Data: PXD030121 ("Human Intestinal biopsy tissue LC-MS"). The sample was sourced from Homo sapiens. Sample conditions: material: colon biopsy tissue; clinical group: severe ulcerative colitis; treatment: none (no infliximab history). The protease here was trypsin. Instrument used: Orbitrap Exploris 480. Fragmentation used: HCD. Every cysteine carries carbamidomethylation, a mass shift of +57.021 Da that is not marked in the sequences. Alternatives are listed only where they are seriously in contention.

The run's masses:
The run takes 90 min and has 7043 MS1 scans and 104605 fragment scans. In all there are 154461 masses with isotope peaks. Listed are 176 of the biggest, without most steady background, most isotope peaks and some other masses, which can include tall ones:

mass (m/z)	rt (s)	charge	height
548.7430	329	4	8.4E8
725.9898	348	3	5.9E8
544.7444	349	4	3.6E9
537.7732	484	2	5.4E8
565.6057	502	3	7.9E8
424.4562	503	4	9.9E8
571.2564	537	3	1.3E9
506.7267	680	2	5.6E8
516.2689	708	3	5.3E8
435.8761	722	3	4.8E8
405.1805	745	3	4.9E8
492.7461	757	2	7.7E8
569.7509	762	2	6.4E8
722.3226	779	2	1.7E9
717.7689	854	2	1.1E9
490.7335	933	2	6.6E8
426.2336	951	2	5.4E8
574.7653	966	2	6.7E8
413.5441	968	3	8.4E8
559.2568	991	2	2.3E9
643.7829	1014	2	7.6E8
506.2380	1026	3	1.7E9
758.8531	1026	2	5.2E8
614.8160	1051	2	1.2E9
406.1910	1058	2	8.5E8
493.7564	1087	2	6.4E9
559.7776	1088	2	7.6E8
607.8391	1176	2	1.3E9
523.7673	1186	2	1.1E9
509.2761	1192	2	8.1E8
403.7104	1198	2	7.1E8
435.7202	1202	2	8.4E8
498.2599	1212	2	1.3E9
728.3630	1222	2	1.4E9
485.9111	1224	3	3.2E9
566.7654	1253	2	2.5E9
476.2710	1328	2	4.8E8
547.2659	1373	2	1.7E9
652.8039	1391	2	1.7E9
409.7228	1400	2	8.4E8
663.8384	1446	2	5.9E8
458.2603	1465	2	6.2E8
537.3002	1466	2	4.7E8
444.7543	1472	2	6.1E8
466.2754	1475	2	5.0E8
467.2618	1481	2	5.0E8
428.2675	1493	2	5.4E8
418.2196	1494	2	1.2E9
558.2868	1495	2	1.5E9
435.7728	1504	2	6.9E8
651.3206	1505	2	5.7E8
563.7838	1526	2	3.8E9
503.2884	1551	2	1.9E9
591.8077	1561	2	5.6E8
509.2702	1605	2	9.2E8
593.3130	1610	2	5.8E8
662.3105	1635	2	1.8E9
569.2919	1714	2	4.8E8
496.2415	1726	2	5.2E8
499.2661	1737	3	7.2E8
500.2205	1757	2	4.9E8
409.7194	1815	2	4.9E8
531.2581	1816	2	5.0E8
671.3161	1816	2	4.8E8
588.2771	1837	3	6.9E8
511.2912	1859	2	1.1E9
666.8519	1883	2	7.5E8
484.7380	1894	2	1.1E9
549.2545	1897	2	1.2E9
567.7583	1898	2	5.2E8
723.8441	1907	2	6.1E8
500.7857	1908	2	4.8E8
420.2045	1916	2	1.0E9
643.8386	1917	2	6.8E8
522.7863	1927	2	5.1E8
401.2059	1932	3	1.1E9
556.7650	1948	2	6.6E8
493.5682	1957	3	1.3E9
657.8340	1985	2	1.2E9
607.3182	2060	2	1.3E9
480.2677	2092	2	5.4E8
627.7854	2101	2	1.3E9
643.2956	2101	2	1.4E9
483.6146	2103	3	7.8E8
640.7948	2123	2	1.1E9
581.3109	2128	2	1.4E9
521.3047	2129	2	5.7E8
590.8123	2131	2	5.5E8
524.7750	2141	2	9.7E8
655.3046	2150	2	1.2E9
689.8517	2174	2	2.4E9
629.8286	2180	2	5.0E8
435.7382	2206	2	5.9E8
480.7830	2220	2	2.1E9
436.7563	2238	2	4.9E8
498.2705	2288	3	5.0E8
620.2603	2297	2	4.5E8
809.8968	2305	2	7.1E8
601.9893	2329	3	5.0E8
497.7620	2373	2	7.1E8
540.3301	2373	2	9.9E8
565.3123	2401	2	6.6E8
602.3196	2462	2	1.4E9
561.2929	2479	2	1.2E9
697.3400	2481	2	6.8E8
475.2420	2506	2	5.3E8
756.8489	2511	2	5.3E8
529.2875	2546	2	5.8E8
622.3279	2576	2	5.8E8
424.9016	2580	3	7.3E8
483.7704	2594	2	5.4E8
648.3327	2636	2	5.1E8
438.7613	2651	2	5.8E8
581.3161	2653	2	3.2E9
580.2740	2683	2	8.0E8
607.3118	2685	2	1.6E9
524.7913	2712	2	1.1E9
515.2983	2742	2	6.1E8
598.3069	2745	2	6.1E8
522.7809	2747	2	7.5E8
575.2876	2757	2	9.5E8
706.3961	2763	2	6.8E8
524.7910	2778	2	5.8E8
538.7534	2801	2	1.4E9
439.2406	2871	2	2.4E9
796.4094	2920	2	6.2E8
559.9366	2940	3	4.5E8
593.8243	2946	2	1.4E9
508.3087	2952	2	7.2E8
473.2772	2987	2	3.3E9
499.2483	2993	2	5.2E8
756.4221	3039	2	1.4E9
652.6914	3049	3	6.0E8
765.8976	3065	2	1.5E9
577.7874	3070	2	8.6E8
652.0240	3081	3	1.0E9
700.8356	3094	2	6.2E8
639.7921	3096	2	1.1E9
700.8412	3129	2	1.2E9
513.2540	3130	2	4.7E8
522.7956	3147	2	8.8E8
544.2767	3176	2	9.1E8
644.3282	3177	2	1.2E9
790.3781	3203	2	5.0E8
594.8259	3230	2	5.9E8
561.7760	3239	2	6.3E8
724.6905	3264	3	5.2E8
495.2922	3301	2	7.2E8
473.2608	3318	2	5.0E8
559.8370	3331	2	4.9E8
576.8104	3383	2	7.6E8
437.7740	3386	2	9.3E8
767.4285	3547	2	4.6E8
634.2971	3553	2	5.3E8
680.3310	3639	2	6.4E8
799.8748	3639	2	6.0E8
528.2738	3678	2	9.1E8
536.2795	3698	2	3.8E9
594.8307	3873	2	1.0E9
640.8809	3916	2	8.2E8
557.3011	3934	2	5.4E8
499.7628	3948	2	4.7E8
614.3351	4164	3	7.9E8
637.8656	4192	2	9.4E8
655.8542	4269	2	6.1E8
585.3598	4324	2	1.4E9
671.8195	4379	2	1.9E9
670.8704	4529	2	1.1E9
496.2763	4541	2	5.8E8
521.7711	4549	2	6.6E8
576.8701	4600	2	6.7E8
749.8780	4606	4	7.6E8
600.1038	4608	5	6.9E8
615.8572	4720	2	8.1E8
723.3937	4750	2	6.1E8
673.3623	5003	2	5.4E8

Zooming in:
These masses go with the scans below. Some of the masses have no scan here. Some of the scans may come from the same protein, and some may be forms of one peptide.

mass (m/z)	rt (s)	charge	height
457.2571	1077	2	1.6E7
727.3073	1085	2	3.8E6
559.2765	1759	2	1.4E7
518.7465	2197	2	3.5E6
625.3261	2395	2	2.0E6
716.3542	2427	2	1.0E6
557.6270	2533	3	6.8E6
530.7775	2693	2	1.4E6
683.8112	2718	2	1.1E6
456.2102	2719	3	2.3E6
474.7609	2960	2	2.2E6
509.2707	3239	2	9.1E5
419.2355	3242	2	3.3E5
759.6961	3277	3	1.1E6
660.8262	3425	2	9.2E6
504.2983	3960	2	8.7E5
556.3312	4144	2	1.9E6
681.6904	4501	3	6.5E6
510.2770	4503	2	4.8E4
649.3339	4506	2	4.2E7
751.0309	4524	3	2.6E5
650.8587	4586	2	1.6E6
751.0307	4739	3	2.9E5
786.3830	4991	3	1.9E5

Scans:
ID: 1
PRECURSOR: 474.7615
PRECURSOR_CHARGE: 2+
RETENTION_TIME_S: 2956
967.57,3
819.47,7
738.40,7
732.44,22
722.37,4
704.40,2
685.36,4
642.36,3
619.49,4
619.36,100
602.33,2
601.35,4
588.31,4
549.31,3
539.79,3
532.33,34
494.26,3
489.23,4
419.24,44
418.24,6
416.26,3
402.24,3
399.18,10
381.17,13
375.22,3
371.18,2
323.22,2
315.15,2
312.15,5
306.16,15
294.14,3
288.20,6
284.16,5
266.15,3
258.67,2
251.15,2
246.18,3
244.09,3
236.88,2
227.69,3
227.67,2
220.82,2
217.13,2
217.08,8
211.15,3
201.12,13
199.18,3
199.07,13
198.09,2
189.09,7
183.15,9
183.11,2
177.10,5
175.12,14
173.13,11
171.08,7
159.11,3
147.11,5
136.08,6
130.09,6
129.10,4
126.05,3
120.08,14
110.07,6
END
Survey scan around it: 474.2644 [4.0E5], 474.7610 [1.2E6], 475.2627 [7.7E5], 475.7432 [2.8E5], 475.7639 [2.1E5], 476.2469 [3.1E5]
Peak annotations:
173.13  internal SI-CO
175.12  y1
183.11  internal SI-H2O
189.09  a2
199.07  b2-H2O
201.12  internal SI
217.08  b2
306.16  y2
312.15  b3-H2O
399.18  b4-H2O
419.24  y3
532.33  y4
601.35  y5-H2O
602.33  y5-NH3
619.36  y5
732.44  y6
819.47  y7
Assignment: ESISLLMR
Estimated confidence: very strong
Protein: Nck-associated protein 1-like (NCKAP1L, P55160)

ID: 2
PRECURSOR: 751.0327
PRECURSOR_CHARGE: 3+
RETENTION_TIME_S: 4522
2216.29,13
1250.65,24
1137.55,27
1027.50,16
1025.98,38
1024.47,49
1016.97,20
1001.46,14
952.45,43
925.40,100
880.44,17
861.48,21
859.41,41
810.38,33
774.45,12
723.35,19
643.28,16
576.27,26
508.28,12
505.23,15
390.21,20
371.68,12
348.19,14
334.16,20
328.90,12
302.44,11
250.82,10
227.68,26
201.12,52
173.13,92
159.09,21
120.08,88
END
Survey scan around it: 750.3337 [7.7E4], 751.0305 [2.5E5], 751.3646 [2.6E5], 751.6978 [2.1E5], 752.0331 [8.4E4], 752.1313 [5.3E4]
Peak annotations:
120.08  immonium F
159.09  immonium W
173.13  a2
201.12  b2
334.16  internal FW
348.19  b3
390.21  y3
505.23  y4
576.27  y5
723.35  y6
810.38  y7
859.41  y15²⁺
925.40  y8
952.45  y16²⁺
1001.46  b8
1016.97  y17-H2O²⁺
1024.47  y9
1025.98  y17²⁺
1137.55  y10
1250.65  y11
Assignment: SLFWENSHLLVN[Deamidated]SFADNTR
Estimated confidence: very strong
Protein: ADP-ribosyl cyclase/cyclic ADP-ribose hydrolase 2 (BST1, Q10588)

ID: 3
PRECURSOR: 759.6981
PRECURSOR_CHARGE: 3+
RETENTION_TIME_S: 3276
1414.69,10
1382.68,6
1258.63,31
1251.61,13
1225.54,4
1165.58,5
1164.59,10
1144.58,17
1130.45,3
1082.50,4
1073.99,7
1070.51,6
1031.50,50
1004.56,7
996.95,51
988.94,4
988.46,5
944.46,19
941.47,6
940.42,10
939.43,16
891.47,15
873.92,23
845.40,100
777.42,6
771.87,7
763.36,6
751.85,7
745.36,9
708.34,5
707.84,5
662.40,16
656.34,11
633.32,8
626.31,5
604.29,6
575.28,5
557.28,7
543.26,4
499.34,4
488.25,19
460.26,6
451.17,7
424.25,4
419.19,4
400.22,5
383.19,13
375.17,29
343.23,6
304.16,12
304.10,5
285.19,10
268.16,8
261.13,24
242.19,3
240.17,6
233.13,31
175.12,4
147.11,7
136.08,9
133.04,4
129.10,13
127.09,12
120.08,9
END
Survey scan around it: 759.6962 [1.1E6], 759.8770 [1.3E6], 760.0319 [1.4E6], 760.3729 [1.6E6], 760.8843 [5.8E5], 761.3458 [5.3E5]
Peak annotations:
120.08  immonium F
129.10  y1-H2O
133.04  immonium C(cam)
136.08  immonium Y
147.11  y1
268.16  b2-NH3
285.19  b2
304.10  internal DMG
343.23  y3
383.19  b3-NH3
400.22  b3
499.34  y4
626.31  y10²⁺
662.40  y5
707.84  y11²⁺
708.34  y11²⁺ 13C
763.36  y12-NH3²⁺
771.87  y12²⁺
777.42  y6
845.40  y13²⁺
873.92  y14²⁺
891.47  y7
939.43  y15²⁺
996.95  y16²⁺
1004.56  y8
1073.99  y17-NH3²⁺
1082.50  y17²⁺
1164.59  y9
1251.61  y10
1414.69  y11
Assignment: LK[Carbamyl]DMGFQYSCINDYRPVK
Estimated confidence: strong
Protein: ADP-ribosyl cyclase/cyclic ADP-ribose hydrolase 2 (BST1, Q10588)

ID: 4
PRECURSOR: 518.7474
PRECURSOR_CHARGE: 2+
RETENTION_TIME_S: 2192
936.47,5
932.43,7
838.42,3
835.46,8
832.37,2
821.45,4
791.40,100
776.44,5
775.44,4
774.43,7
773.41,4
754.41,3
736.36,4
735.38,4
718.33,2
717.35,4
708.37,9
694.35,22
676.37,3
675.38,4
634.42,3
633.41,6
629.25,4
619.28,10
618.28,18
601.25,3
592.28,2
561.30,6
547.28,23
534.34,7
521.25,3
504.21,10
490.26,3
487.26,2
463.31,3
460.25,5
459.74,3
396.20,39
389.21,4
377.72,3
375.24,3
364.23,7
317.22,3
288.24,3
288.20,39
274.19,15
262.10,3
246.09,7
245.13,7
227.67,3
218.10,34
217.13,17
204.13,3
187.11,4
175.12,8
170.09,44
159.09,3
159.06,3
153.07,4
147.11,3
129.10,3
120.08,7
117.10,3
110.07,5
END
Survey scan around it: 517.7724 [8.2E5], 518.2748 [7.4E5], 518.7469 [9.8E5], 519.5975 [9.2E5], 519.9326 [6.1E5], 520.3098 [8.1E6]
Peak annotations:
120.08  immonium F
175.12  y1
218.10  a2
245.13  y2-NH3
246.09  b2
375.24  y3
396.20  y7²⁺
490.26  y4
694.35  y6
791.40  y7
Assignment: MNPGFDLSR
Estimated confidence: strong
Protein: Mitogen-activated protein kinase kinase kinase kinase 3 (MAP4K3, Q8IVH8)

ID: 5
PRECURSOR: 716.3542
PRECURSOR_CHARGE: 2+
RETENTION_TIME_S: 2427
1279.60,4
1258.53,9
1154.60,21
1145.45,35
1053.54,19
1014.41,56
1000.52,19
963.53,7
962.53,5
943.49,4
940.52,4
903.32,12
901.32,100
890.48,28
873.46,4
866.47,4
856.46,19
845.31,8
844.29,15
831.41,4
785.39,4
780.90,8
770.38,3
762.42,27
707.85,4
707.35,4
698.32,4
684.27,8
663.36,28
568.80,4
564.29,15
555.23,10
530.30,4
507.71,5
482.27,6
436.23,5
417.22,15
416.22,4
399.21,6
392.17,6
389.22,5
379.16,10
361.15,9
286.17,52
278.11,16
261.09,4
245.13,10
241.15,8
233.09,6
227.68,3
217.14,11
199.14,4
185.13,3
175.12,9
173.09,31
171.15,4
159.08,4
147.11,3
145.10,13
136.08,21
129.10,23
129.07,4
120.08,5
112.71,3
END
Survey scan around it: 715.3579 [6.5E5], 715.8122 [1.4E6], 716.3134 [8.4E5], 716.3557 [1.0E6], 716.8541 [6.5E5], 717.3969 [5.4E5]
Peak annotations:
120.08  immonium F
136.08  immonium Y
175.12  y1
261.09  b2-NH3
278.11  b2
361.15  b3-H2O
379.16  b3
436.23  y3
564.29  y4
568.80  y9-H2O²⁺
663.36  y5
707.35  precursor-H2O²⁺
707.85  precursor-NH3²⁺
762.42  y6
873.46  y7-NH3
890.48  y7
1053.54  y8
1154.60  y9
Assignment: YNTYQVVQFNR
Estimated confidence: very strong
Protein: Ragulator complex protein LAMTOR3 (LAMTOR3, Q9UHA4)

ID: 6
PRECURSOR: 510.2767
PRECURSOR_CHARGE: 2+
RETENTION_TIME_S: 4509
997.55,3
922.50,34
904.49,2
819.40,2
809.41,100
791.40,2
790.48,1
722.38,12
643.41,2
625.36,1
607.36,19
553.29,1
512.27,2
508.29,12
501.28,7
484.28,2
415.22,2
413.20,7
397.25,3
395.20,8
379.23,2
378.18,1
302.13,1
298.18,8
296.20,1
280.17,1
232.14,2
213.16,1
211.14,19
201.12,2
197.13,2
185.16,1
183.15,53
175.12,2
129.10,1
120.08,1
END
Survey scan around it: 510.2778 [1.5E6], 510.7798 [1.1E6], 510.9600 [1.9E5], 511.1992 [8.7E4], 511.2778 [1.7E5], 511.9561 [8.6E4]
Peak annotations:
175.12  y1
183.15  a2
185.16  internal VL-CO
201.12  internal LS
211.14  b2
213.16  internal VL
232.14  y2
280.17  b3-H2O
298.18  b3
302.13  internal SDV
378.18  y3-NH3
395.20  y3
413.20  b4
415.22  internal LSDV
484.28  a5
501.28  precursor-H2O²⁺
508.29  y4
512.27  b5
607.36  y5
625.36  b6
722.38  y6
791.40  y7-H2O
809.41  y7
904.49  y8-H2O
922.50  y8
Assignment: PLSDVLYGR
Estimated confidence: very strong
Protein: ADP-ribosyl cyclase/cyclic ADP-ribose hydrolase 2 (BST1, Q10588)

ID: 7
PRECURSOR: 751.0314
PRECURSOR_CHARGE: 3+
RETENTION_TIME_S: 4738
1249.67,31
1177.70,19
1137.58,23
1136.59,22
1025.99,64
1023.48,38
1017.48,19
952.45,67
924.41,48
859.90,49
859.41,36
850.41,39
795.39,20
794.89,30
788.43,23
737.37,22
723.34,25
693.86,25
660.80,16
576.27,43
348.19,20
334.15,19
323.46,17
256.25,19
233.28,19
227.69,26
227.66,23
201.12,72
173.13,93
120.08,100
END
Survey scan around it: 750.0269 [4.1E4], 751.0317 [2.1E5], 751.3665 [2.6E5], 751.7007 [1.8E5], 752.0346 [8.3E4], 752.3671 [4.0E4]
Same precursor as scan 2, but 4 min later. A modification may sit on another residue here, which would move the fragments between the two sites. Shared peaks include scan 2's b2, b3, y5, y6, y15²⁺, y16²⁺ and y17²⁺.
Peak annotations:
120.08  immonium F
173.13  a2
201.12  b2
334.15  internal FW
348.19  b3
576.27  y5
693.86  y12²⁺
723.34  y6
737.37  y13²⁺
794.89  y14²⁺
850.41  y15-H2O²⁺
859.41  y15²⁺
859.90  y15²⁺ 13C
924.41  y8
952.45  y16²⁺
1017.48  y17-NH3²⁺
1023.48  y9
1025.99  y17²⁺
1136.59  y10
1249.67  y11
Assignment: SLFWEN[Deamidated]SHLLVNSFADNTR
Estimated confidence: very strong
Protein: ADP-ribosyl cyclase/cyclic ADP-ribose hydrolase 2 (BST1, Q10588)

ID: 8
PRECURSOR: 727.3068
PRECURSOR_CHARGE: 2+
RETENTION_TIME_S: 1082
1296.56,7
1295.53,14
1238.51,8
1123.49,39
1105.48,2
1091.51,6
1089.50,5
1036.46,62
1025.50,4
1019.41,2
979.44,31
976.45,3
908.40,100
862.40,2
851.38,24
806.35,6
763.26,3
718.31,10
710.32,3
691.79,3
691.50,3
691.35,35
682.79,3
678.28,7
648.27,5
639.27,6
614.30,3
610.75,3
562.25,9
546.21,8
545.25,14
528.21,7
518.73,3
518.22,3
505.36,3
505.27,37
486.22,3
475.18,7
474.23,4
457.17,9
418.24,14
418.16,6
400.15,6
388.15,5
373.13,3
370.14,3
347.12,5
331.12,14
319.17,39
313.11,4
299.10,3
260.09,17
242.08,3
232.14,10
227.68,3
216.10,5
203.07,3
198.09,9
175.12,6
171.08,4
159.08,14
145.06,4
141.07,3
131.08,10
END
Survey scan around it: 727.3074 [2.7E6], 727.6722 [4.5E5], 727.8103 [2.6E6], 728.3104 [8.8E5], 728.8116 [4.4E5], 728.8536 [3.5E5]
Peak annotations:
131.08  a2
141.07  b2-H2O
145.06  internal SG
159.08  b2
175.12  y1
198.09  b3-H2O
203.07  internal DS
216.10  b3
232.14  y2
242.08  internal SGD-H2O
260.09  internal SGD
313.11  b4-H2O
319.17  y3
331.12  b4
347.12  internal SGDS
400.15  b5-H2O
418.16  b5
418.24  y4
457.17  b6-H2O
475.18  b6
505.27  y5
518.73  y10²⁺
546.21  b7
562.25  y11²⁺
610.75  y12-H2O²⁺
639.27  y13-H2O²⁺
648.27  y13²⁺
682.79  y14-H2O²⁺
691.35  y6
691.79  y14²⁺
718.31  precursor-H2O²⁺
763.26  b9
851.38  y7
908.40  y8
979.44  y9
1036.46  y10
1105.48  y11-H2O
1123.49  y11
1238.51  y12
1295.53  y13
Assignment: ASGDSGAGCWSVSGR
Estimated confidence: very strong
Protein: Tripeptidyl-peptidase 1 (TPP1, O14773)

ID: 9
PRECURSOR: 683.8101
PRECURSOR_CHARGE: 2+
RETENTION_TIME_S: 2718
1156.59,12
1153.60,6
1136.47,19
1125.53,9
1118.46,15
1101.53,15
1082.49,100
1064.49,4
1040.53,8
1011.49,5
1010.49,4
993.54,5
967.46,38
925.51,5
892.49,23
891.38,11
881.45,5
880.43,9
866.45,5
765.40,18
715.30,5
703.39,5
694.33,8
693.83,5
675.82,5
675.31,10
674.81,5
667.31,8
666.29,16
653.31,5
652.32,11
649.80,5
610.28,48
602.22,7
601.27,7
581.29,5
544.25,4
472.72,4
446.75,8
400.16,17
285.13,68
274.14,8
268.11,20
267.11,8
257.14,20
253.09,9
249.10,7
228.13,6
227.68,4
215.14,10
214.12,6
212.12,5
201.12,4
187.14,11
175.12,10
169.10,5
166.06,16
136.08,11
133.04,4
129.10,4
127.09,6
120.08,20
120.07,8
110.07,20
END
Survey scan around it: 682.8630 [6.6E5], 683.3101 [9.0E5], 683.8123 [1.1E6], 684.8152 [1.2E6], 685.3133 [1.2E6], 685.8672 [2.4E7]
Peak annotations:
110.07  immonium H
120.08  immonium F
175.12  y1
253.09  internal HD
257.14  a2
285.13  b2
400.16  b3
601.27  y10-H2O²⁺
602.22  b5
610.28  y10²⁺
652.32  y5
674.81  precursor-H2O²⁺
715.30  b6
765.40  y6
880.43  y7
967.46  y8
1082.49  y9
Assignment: FHDSDLAQFMR
Estimated confidence: very strong
Protein: Tripeptidyl-peptidase 1 (TPP1, O14773)

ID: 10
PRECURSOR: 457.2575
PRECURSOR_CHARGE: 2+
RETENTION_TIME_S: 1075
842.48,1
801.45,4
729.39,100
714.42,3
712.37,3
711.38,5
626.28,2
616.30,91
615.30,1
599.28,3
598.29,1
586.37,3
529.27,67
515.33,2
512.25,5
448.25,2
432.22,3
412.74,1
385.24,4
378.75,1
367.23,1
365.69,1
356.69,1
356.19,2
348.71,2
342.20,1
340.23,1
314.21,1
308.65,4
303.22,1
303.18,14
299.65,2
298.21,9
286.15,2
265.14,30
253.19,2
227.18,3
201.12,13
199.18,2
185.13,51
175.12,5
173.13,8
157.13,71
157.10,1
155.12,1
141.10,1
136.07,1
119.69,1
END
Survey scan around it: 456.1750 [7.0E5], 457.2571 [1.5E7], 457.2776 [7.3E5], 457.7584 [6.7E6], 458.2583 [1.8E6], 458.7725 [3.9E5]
Peak annotations:
157.13  a2
173.13  internal LS-CO
175.12  y1
185.13  b2
199.18  internal LL-CO
201.12  internal LS
227.18  internal LL
265.14  y4²⁺
286.15  y2-NH3
298.21  b3
299.65  y5-H2O²⁺
303.18  y2
308.65  y5²⁺
314.21  internal LLS
356.19  y6-H2O²⁺
367.23  b4-H2O
385.24  b4
412.74  y7-H2O²⁺
432.22  y3
448.25  precursor-H2O²⁺
512.25  y4-NH3
529.27  y4
598.29  y5-H2O
599.28  y5-NH3
616.30  y5
711.38  y6-H2O
729.39  y6
Assignment: ALLSPEQR
Estimated confidence: very strong
Protein: ADP-ribosyl cyclase/cyclic ADP-ribose hydrolase 2 (BST1, Q10588)

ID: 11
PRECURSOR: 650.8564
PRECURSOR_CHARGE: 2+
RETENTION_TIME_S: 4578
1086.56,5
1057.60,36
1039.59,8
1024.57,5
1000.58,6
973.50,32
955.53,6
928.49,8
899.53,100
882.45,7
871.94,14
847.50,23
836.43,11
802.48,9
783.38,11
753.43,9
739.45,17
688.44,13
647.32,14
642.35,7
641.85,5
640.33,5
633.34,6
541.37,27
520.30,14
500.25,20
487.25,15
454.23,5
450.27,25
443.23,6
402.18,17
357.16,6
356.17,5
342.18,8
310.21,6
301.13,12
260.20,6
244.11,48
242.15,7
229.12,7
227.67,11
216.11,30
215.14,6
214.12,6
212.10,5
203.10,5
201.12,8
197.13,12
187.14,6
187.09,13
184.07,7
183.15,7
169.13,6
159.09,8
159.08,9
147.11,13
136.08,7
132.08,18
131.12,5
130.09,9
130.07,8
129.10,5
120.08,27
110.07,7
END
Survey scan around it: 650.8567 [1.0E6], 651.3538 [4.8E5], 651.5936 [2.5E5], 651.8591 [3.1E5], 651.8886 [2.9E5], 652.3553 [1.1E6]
Peak annotations:
120.08  immonium F
129.10  y1-H2O
130.09  y1-NH3
147.11  y1
159.08  internal GT
159.09  immonium W
212.10  internal PN
216.11  a2
244.11  b2
260.20  y2
301.13  b3
402.18  b4
450.27  y8²⁺
520.30  y10-H2O²⁺
541.37  y5
641.85  precursor-H2O²⁺
642.35  precursor-NH3²⁺
688.44  y6
802.48  y7
899.53  y8
1000.58  y9
1039.59  y10-H2O
1057.60  y10
Assignment: GWGTPNFPALLK
Estimated confidence: very strong
Protein: Tripeptidyl-peptidase 1 (TPP1, O14773)

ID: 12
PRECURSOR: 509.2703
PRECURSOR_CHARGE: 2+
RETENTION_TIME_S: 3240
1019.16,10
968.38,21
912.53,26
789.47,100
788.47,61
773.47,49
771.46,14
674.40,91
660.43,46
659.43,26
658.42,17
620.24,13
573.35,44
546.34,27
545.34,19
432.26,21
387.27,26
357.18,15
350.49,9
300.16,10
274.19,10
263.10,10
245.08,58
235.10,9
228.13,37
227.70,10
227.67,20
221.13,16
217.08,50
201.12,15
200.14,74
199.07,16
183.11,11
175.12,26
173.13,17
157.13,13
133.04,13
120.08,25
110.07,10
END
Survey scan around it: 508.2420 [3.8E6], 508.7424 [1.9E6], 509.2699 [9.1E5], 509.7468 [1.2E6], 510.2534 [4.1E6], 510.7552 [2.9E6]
Peak annotations:
175.12  y1
217.08  a2
245.08  b2
274.19  y2
387.27  y3
573.35  y4
674.40  y5
773.47  y6
Assignment: DEVTWLVR
Estimated confidence: very strong
Protein: Nck-associated protein 1-like (NCKAP1L, P55160)
Apparently also in the isolation window: NLELLSVAR (2+), giving b2 228.13, b3 357.18, y4 432.26, y5 545.34, y6 658.42

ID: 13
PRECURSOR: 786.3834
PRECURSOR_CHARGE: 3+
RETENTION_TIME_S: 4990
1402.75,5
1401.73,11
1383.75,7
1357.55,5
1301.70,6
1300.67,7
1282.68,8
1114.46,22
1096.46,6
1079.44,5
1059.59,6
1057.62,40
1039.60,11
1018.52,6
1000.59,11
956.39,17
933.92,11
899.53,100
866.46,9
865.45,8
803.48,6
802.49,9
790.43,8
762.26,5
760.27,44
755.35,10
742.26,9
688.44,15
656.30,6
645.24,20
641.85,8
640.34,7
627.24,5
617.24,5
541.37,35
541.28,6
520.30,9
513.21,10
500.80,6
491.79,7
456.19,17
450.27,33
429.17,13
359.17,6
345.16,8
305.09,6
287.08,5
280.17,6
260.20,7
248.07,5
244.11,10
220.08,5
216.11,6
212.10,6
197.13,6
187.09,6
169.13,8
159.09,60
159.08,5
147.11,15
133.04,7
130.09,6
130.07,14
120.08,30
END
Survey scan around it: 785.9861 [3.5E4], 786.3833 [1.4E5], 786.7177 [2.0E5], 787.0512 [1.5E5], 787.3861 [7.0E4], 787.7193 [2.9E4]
Relative to scan 11, this peptide measures about 1056.43 Da heavier. Shared peaks include scan 11's y1, y2, y5, y6, y7, y8, y8²⁺ and y9. Shifted by that mass: that scan's b3 to 1357.55 (b13 here).
Peak annotations:
120.08  immonium F
130.09  y1-NH3
133.04  a1
147.11  y1
159.08  internal TG
159.09  immonium W
169.13  internal PV-CO
197.13  internal PV
212.10  internal PN
216.11  internal GW-CO
220.08  a2
244.11  internal GW
248.07  b2
260.20  y2
287.08  b3-H2O
305.09  b3
345.16  internal TGW
359.17  internal PNF
450.27  y8²⁺
456.19  internal PGWD
491.79  y9-H2O²⁺
500.80  y9²⁺
520.30  y10-H2O²⁺
541.28  internal PVTGW
541.37  y5
617.24  a6
627.24  b6-H2O
640.34  internal PNFPAL
641.85  y12-H2O²⁺
645.24  b6
688.44  y6
742.26  b7-H2O
760.27  b7
790.43  y15-H2O²⁺
802.49  y7
899.53  y8
956.39  b9
1000.59  y9
1018.52  y19-NH3²⁺
1039.60  y10-H2O
1057.62  y10
1096.46  b11-H2O
1114.46  b11
1282.68  y12-H2O
1357.55  b13
1383.75  y13-H2O
1401.73  y13
Assignment: CSGPGWDPVTGWGTPNFPALLK
Estimated confidence: very strong
Protein: Tripeptidyl-peptidase 1 (TPP1, O14773)

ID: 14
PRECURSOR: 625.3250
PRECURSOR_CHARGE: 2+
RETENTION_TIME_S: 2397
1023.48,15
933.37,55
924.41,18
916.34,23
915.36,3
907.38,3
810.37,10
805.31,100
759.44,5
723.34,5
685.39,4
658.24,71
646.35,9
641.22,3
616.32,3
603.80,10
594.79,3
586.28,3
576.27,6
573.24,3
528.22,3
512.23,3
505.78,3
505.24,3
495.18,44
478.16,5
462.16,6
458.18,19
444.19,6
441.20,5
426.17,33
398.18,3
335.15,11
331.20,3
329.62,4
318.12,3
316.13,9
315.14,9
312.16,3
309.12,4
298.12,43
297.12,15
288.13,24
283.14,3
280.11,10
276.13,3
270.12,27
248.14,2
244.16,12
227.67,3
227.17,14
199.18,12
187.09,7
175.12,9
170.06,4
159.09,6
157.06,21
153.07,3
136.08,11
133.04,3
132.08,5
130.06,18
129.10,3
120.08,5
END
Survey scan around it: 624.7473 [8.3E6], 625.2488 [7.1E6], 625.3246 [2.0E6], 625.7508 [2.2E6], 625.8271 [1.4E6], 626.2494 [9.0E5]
Compared with scan 7, the neutral mass is about 1001.44 Da lighter. Recurring here: that scan's y5, y6, y8 and y9.
Peak annotations:
120.08  immonium F
175.12  y1
199.18  a2
227.17  b2
505.24  y4
576.27  y5
616.32  precursor-H2O²⁺
723.34  y6
810.37  y7
907.38  y8-NH3
924.41  y8
1023.48  y9
Assignment: LLVNSFADNTR
Estimated confidence: strong
Protein: ADP-ribosyl cyclase/cyclic ADP-ribose hydrolase 2 (BST1, Q10588)

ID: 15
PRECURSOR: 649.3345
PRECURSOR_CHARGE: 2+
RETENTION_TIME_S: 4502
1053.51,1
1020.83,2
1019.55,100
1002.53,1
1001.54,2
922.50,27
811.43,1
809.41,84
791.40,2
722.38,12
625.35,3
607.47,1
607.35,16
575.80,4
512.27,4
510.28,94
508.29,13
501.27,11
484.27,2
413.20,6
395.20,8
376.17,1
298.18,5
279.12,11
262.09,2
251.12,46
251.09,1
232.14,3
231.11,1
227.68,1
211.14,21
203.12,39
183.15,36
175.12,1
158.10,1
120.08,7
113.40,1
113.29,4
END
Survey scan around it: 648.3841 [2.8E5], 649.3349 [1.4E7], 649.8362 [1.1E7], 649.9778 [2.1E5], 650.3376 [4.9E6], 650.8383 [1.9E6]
Relative to scan 6, this peptide measures about 278.12 Da heavier. The peaks in common include scan 6's y1, y2, y3, y4, y5, y6, y7 and y8.
Peak annotations:
120.08  immonium F
175.12  y1
183.15  internal PL-CO
211.14  internal PL
232.14  y2
251.12  a2
279.12  b2
298.18  internal PLS
376.17  b3
395.20  y3
413.20  internal PLSD
501.27  y9-H2O²⁺
508.29  y4
510.28  y9²⁺
512.27  internal PLSDV
575.80  y10²⁺
607.35  y5
625.35  internal PLSDVL
722.38  y6
791.40  y7-H2O
809.41  y7
922.50  y8
1001.54  y9-H2O
1002.53  y9-NH3
1019.55  y9
Assignment: FMPLSDVLYGR
Estimated confidence: very strong
Protein: ADP-ribosyl cyclase/cyclic ADP-ribose hydrolase 2 (BST1, Q10588)

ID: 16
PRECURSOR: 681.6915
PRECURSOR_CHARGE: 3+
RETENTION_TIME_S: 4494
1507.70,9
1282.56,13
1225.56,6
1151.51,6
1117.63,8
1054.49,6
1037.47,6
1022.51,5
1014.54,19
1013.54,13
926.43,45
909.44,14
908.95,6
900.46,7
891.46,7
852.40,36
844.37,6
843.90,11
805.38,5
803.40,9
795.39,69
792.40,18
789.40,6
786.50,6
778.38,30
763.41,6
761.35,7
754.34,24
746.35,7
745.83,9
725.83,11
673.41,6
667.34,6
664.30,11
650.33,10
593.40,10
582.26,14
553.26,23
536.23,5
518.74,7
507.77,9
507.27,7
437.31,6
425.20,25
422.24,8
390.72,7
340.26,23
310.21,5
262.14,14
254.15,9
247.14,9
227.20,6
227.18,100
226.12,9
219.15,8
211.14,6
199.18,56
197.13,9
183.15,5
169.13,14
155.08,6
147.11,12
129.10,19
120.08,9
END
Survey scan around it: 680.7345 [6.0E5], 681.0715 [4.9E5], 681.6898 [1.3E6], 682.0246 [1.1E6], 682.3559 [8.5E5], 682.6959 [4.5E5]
Peak annotations:
129.10  y1-H2O
147.11  y1
155.08  internal GP
169.13  internal PV-CO
183.15  internal LP-CO
197.13  internal PV
199.18  a2
211.14  internal LP
226.12  internal GPA
227.18  b2
254.15  internal PVG
262.14  y2
310.21  internal LPV
340.26  b3
422.24  internal PVGPA
425.20  y3
437.31  b4
518.74  y8-H2O²⁺
536.23  y4-NH3
553.26  y4
593.40  b6
664.30  y5-H2O
725.83  y13²⁺
745.83  y14-NH3²⁺
754.34  y14²⁺
795.39  y6
843.90  y16-NH3²⁺
852.40  y16²⁺
908.95  y17²⁺
926.43  y7
1037.47  y8-NH3
1054.49  y8
1117.63  b12
1151.51  y9-NH3
1225.56  y10
1282.56  y11
1507.70  y14
Assignment: LILPVGPAGGNQMLEQYDK
Estimated confidence: very strong
Protein: Protein-L-isoaspartate(D-aspartate) O-methyltransferase (PCMT1, P22061)

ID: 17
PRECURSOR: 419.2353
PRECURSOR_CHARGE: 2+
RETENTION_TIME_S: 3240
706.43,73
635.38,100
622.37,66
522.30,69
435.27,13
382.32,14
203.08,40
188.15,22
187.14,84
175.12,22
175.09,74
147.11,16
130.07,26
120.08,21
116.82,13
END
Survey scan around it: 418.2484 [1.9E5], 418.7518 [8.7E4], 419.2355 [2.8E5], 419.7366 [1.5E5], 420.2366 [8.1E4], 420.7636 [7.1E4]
Peak annotations:
120.08  immonium F
175.09  a2
175.12  y1
203.08  b2
435.27  y3
522.30  y4
635.38  y5
706.43  y6
Assignment: MALSFIR
Estimated confidence: very strong
Protein: Nck-associated protein 1-like (NCKAP1L, P55160)

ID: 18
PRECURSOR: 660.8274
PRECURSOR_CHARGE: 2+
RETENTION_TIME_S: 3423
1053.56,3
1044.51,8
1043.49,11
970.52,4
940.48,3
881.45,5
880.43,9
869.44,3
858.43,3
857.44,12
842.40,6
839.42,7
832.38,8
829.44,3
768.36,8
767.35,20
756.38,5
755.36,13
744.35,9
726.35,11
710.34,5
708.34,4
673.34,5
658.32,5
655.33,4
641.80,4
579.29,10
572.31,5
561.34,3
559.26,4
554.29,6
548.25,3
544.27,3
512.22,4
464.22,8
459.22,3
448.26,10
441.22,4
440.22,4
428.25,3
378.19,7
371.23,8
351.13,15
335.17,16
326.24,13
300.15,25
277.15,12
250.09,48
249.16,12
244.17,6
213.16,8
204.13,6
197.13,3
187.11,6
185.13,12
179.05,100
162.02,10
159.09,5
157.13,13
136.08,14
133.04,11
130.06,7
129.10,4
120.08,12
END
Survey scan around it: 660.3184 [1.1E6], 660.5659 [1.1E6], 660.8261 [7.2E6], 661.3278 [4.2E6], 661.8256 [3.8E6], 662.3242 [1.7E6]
Peak annotations:
133.04  immonium C(cam)
157.13  a2
179.05  y1
185.13  b2
250.09  y2
300.15  b3
351.13  y3
371.23  internal SGIL
464.22  y4
744.35  b9
829.44  a10
839.42  b10-H2O
857.44  b10
970.52  b11
1053.56  b12-H2O
Assignment: ALDVGSGSGILTAC
Estimated confidence: very strong
Protein: Protein-L-isoaspartate(D-aspartate) O-methyltransferase (PCMT1, P22061)

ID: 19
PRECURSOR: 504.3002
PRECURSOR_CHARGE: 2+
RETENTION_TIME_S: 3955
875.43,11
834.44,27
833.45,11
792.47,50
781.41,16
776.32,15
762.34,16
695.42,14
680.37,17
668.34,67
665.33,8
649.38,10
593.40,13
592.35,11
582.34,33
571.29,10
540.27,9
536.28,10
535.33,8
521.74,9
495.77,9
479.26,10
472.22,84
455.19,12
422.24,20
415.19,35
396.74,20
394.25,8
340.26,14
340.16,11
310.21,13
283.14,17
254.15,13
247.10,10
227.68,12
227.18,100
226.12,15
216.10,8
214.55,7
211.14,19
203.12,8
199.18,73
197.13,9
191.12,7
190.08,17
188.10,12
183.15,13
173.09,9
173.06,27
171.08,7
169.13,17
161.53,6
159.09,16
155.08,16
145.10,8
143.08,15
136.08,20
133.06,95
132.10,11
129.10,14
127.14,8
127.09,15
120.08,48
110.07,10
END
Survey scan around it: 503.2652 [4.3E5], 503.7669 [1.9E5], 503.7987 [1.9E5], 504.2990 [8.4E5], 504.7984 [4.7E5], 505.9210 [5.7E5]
Relative to scan 16, the neutral mass is about 1035.47 Da lighter. The peaks in common include that scan's b2 and b3. Moved by the same mass: scan 16's y10 to 190.08 (y2 here), y11 to 247.10 (y3 here).
Peak annotations:
127.09  internal GP-CO
133.06  y1
155.08  internal GP
169.13  internal PV-CO
173.06  y2-NH3
183.15  internal LP-CO
190.08  y2
197.13  internal PV
199.18  a2
211.14  internal LP
226.12  internal GPA
227.18  b2
247.10  y3
254.15  internal PVG
283.14  internal GPAG
310.21  internal LPV
340.26  b3
415.19  y5
422.24  internal PVGPA
455.19  y6-NH3
472.22  y6
479.26  internal PVGPAG
668.34  y8
Assignment: LILPVGPAGGN
Estimated confidence: strong
Protein: Protein-L-isoaspartate(D-aspartate) O-methyltransferase (PCMT1, P22061)

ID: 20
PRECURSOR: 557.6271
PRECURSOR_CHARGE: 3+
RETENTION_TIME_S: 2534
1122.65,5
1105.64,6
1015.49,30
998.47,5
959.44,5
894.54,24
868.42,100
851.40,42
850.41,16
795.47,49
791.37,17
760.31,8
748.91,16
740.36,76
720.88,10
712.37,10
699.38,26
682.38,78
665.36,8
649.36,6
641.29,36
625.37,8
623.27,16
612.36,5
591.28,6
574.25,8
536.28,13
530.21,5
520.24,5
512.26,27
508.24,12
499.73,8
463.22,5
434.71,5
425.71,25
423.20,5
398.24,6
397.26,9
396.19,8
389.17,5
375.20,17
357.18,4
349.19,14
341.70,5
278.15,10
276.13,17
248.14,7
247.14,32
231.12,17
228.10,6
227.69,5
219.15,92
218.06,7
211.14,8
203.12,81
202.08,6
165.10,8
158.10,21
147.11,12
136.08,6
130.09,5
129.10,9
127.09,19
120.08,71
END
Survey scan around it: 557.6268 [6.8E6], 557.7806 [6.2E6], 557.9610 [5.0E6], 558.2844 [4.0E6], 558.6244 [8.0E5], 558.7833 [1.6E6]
Peak annotations:
129.10  y1-H2O
130.09  y1-NH3
147.11  y1
203.12  a2
231.12  b2
341.70  y6²⁺
389.17  b7²⁺
397.26  y3
398.24  y7²⁺
423.20  internal GIDH
612.36  y11²⁺
625.37  y5
665.36  y6-NH3
682.38  y6
712.37  y13-NH3²⁺
720.88  y13²⁺
760.31  b7-NH3
795.47  y7
894.54  y8
1105.64  y10-NH3
1122.65  y10
Assignment: MVGCTGK[Carbamyl]VIGIDHIK
Estimated confidence: strong
Protein: Protein-L-isoaspartate(D-aspartate) O-methyltransferase (PCMT1, P22061)

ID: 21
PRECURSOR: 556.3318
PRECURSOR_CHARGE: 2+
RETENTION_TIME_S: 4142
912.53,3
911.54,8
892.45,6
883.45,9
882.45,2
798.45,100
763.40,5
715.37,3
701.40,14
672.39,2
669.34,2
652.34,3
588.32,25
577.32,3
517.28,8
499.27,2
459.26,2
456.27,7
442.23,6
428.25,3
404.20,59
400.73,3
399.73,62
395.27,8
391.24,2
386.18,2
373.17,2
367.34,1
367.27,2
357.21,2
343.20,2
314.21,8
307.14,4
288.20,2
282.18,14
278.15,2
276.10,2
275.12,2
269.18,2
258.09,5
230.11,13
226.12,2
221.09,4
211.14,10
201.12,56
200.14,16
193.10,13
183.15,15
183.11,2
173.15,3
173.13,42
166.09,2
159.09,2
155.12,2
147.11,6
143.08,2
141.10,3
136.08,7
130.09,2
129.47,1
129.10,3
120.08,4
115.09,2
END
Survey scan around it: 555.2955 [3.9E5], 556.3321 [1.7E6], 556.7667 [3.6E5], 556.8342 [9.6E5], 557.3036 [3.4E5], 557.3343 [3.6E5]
Peak annotations:
129.10  y1-H2O
130.09  y1-NH3
147.11  y1
173.13  a2
183.11  b2-H2O
183.15  internal IP-CO
201.12  b2
211.14  internal IP
258.09  internal PC
282.18  internal PLA
307.14  y2
314.21  b3
386.18  y3-H2O
395.27  internal IPLA
399.73  y7²⁺
404.20  y3
456.27  y8²⁺
499.27  y4-H2O
517.28  y4
588.32  y5
701.40  y6
798.45  y7
911.54  y8
Assignment: SIIPLALPCK
Estimated confidence: very strong
Protein: Tensin-1 (TNS1, Q9HBL0)

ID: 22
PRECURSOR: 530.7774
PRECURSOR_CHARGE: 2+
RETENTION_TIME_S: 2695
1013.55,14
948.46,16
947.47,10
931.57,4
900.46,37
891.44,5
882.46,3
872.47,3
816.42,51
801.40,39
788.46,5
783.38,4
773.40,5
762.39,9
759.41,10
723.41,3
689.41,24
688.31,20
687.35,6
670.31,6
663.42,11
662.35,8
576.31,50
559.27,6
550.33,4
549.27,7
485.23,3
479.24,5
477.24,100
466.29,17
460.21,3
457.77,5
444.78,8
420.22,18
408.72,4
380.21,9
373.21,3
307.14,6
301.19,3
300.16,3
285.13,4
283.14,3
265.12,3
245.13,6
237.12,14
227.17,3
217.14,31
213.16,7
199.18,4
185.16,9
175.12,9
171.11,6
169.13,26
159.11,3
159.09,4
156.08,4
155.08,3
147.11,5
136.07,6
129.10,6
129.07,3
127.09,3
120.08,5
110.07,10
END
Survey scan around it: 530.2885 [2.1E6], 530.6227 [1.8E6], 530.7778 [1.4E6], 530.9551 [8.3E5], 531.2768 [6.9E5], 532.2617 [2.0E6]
Peak annotations:
129.10  y1-H2O
147.11  y1
217.14  a2
245.13  b2
380.21  y6²⁺
408.72  y7²⁺
420.22  y3
549.27  y4
662.35  y5
759.41  y6
816.42  y7
947.47  y8
Assignment: LMGPIECLK
Estimated confidence: very strong
Protein: Nck-associated protein 1-like (NCKAP1L, P55160)

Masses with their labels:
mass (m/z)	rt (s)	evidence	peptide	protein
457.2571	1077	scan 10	ALLSPEQR	BST1
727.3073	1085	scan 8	ASGDSGAGCWSVSGR	TPP1
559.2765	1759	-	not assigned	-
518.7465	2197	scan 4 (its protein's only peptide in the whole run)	MNPGFDLSR	MAP4K3 (rests on one peptide)
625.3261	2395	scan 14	LLVNSFADNTR	BST1
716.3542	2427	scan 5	YNTYQVVQFNR	LAMTOR3
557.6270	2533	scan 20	MVGCTGK[Carbamyl]VIGIDHIK	PCMT1
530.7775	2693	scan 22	LMGPIECLK	NCKAP1L
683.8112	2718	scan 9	FHDSDLAQFMR	TPP1
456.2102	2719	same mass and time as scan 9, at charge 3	FHDSDLAQFMR	TPP1
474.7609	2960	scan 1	ESISLLMR	NCKAP1L
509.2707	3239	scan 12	DEVTWLVR	NCKAP1L
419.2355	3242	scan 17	MALSFIR	NCKAP1L
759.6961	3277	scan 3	LK[Carbamyl]DMGFQYSCINDYRPVK	BST1
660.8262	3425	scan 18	ALDVGSGSGILTAC	PCMT1
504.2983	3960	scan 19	LILPVGPAGGN	PCMT1
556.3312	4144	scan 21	SIIPLALPCK	TNS1
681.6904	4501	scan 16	LILPVGPAGGNQMLEQYDK	PCMT1
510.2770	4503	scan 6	PLSDVLYGR	BST1
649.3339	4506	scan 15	FMPLSDVLYGR	BST1
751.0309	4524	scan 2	SLFWENSHLLVN[Deamidated]SFADNTR	BST1
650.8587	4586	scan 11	GWGTPNFPALLK	TPP1
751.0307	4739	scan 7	SLFWEN[Deamidated]SHLLVNSFADNTR	BST1
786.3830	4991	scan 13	CSGPGWDPVTGWGTPNFPALLK	TPP1

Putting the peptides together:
- Scans 1, 12, 17 and 22: 4 peptides of Nck-associated protein 1-like (NCKAP1L, P55160). These scans cover residues 371-385, 936-944 and 1083-1090 of its 1127 residues.
- Scans 2, 3, 6, 7, 10, 14 and 15: 6 peptides of ADP-ribosyl cyclase/cyclic ADP-ribose hydrolase 2 (BST1, Q10588). These scans cover residues 56-63, 106-124, 126-136 and 250-267 of its 318 residues.
- Scans 8, 9, 11 and 13: 4 peptides of Tripeptidyl-peptidase 1 (TPP1, O14773). These scans cover residues 235-245, 357-371 and 537-558 of its 563 residues.
- Scans 16, 18, 19 and 20: 4 peptides of Protein-L-isoaspartate(D-aspartate) O-methyltransferase (PCMT1, P22061). These scans cover residues 82-95, 99-113 and 179-197 of its 227 residues.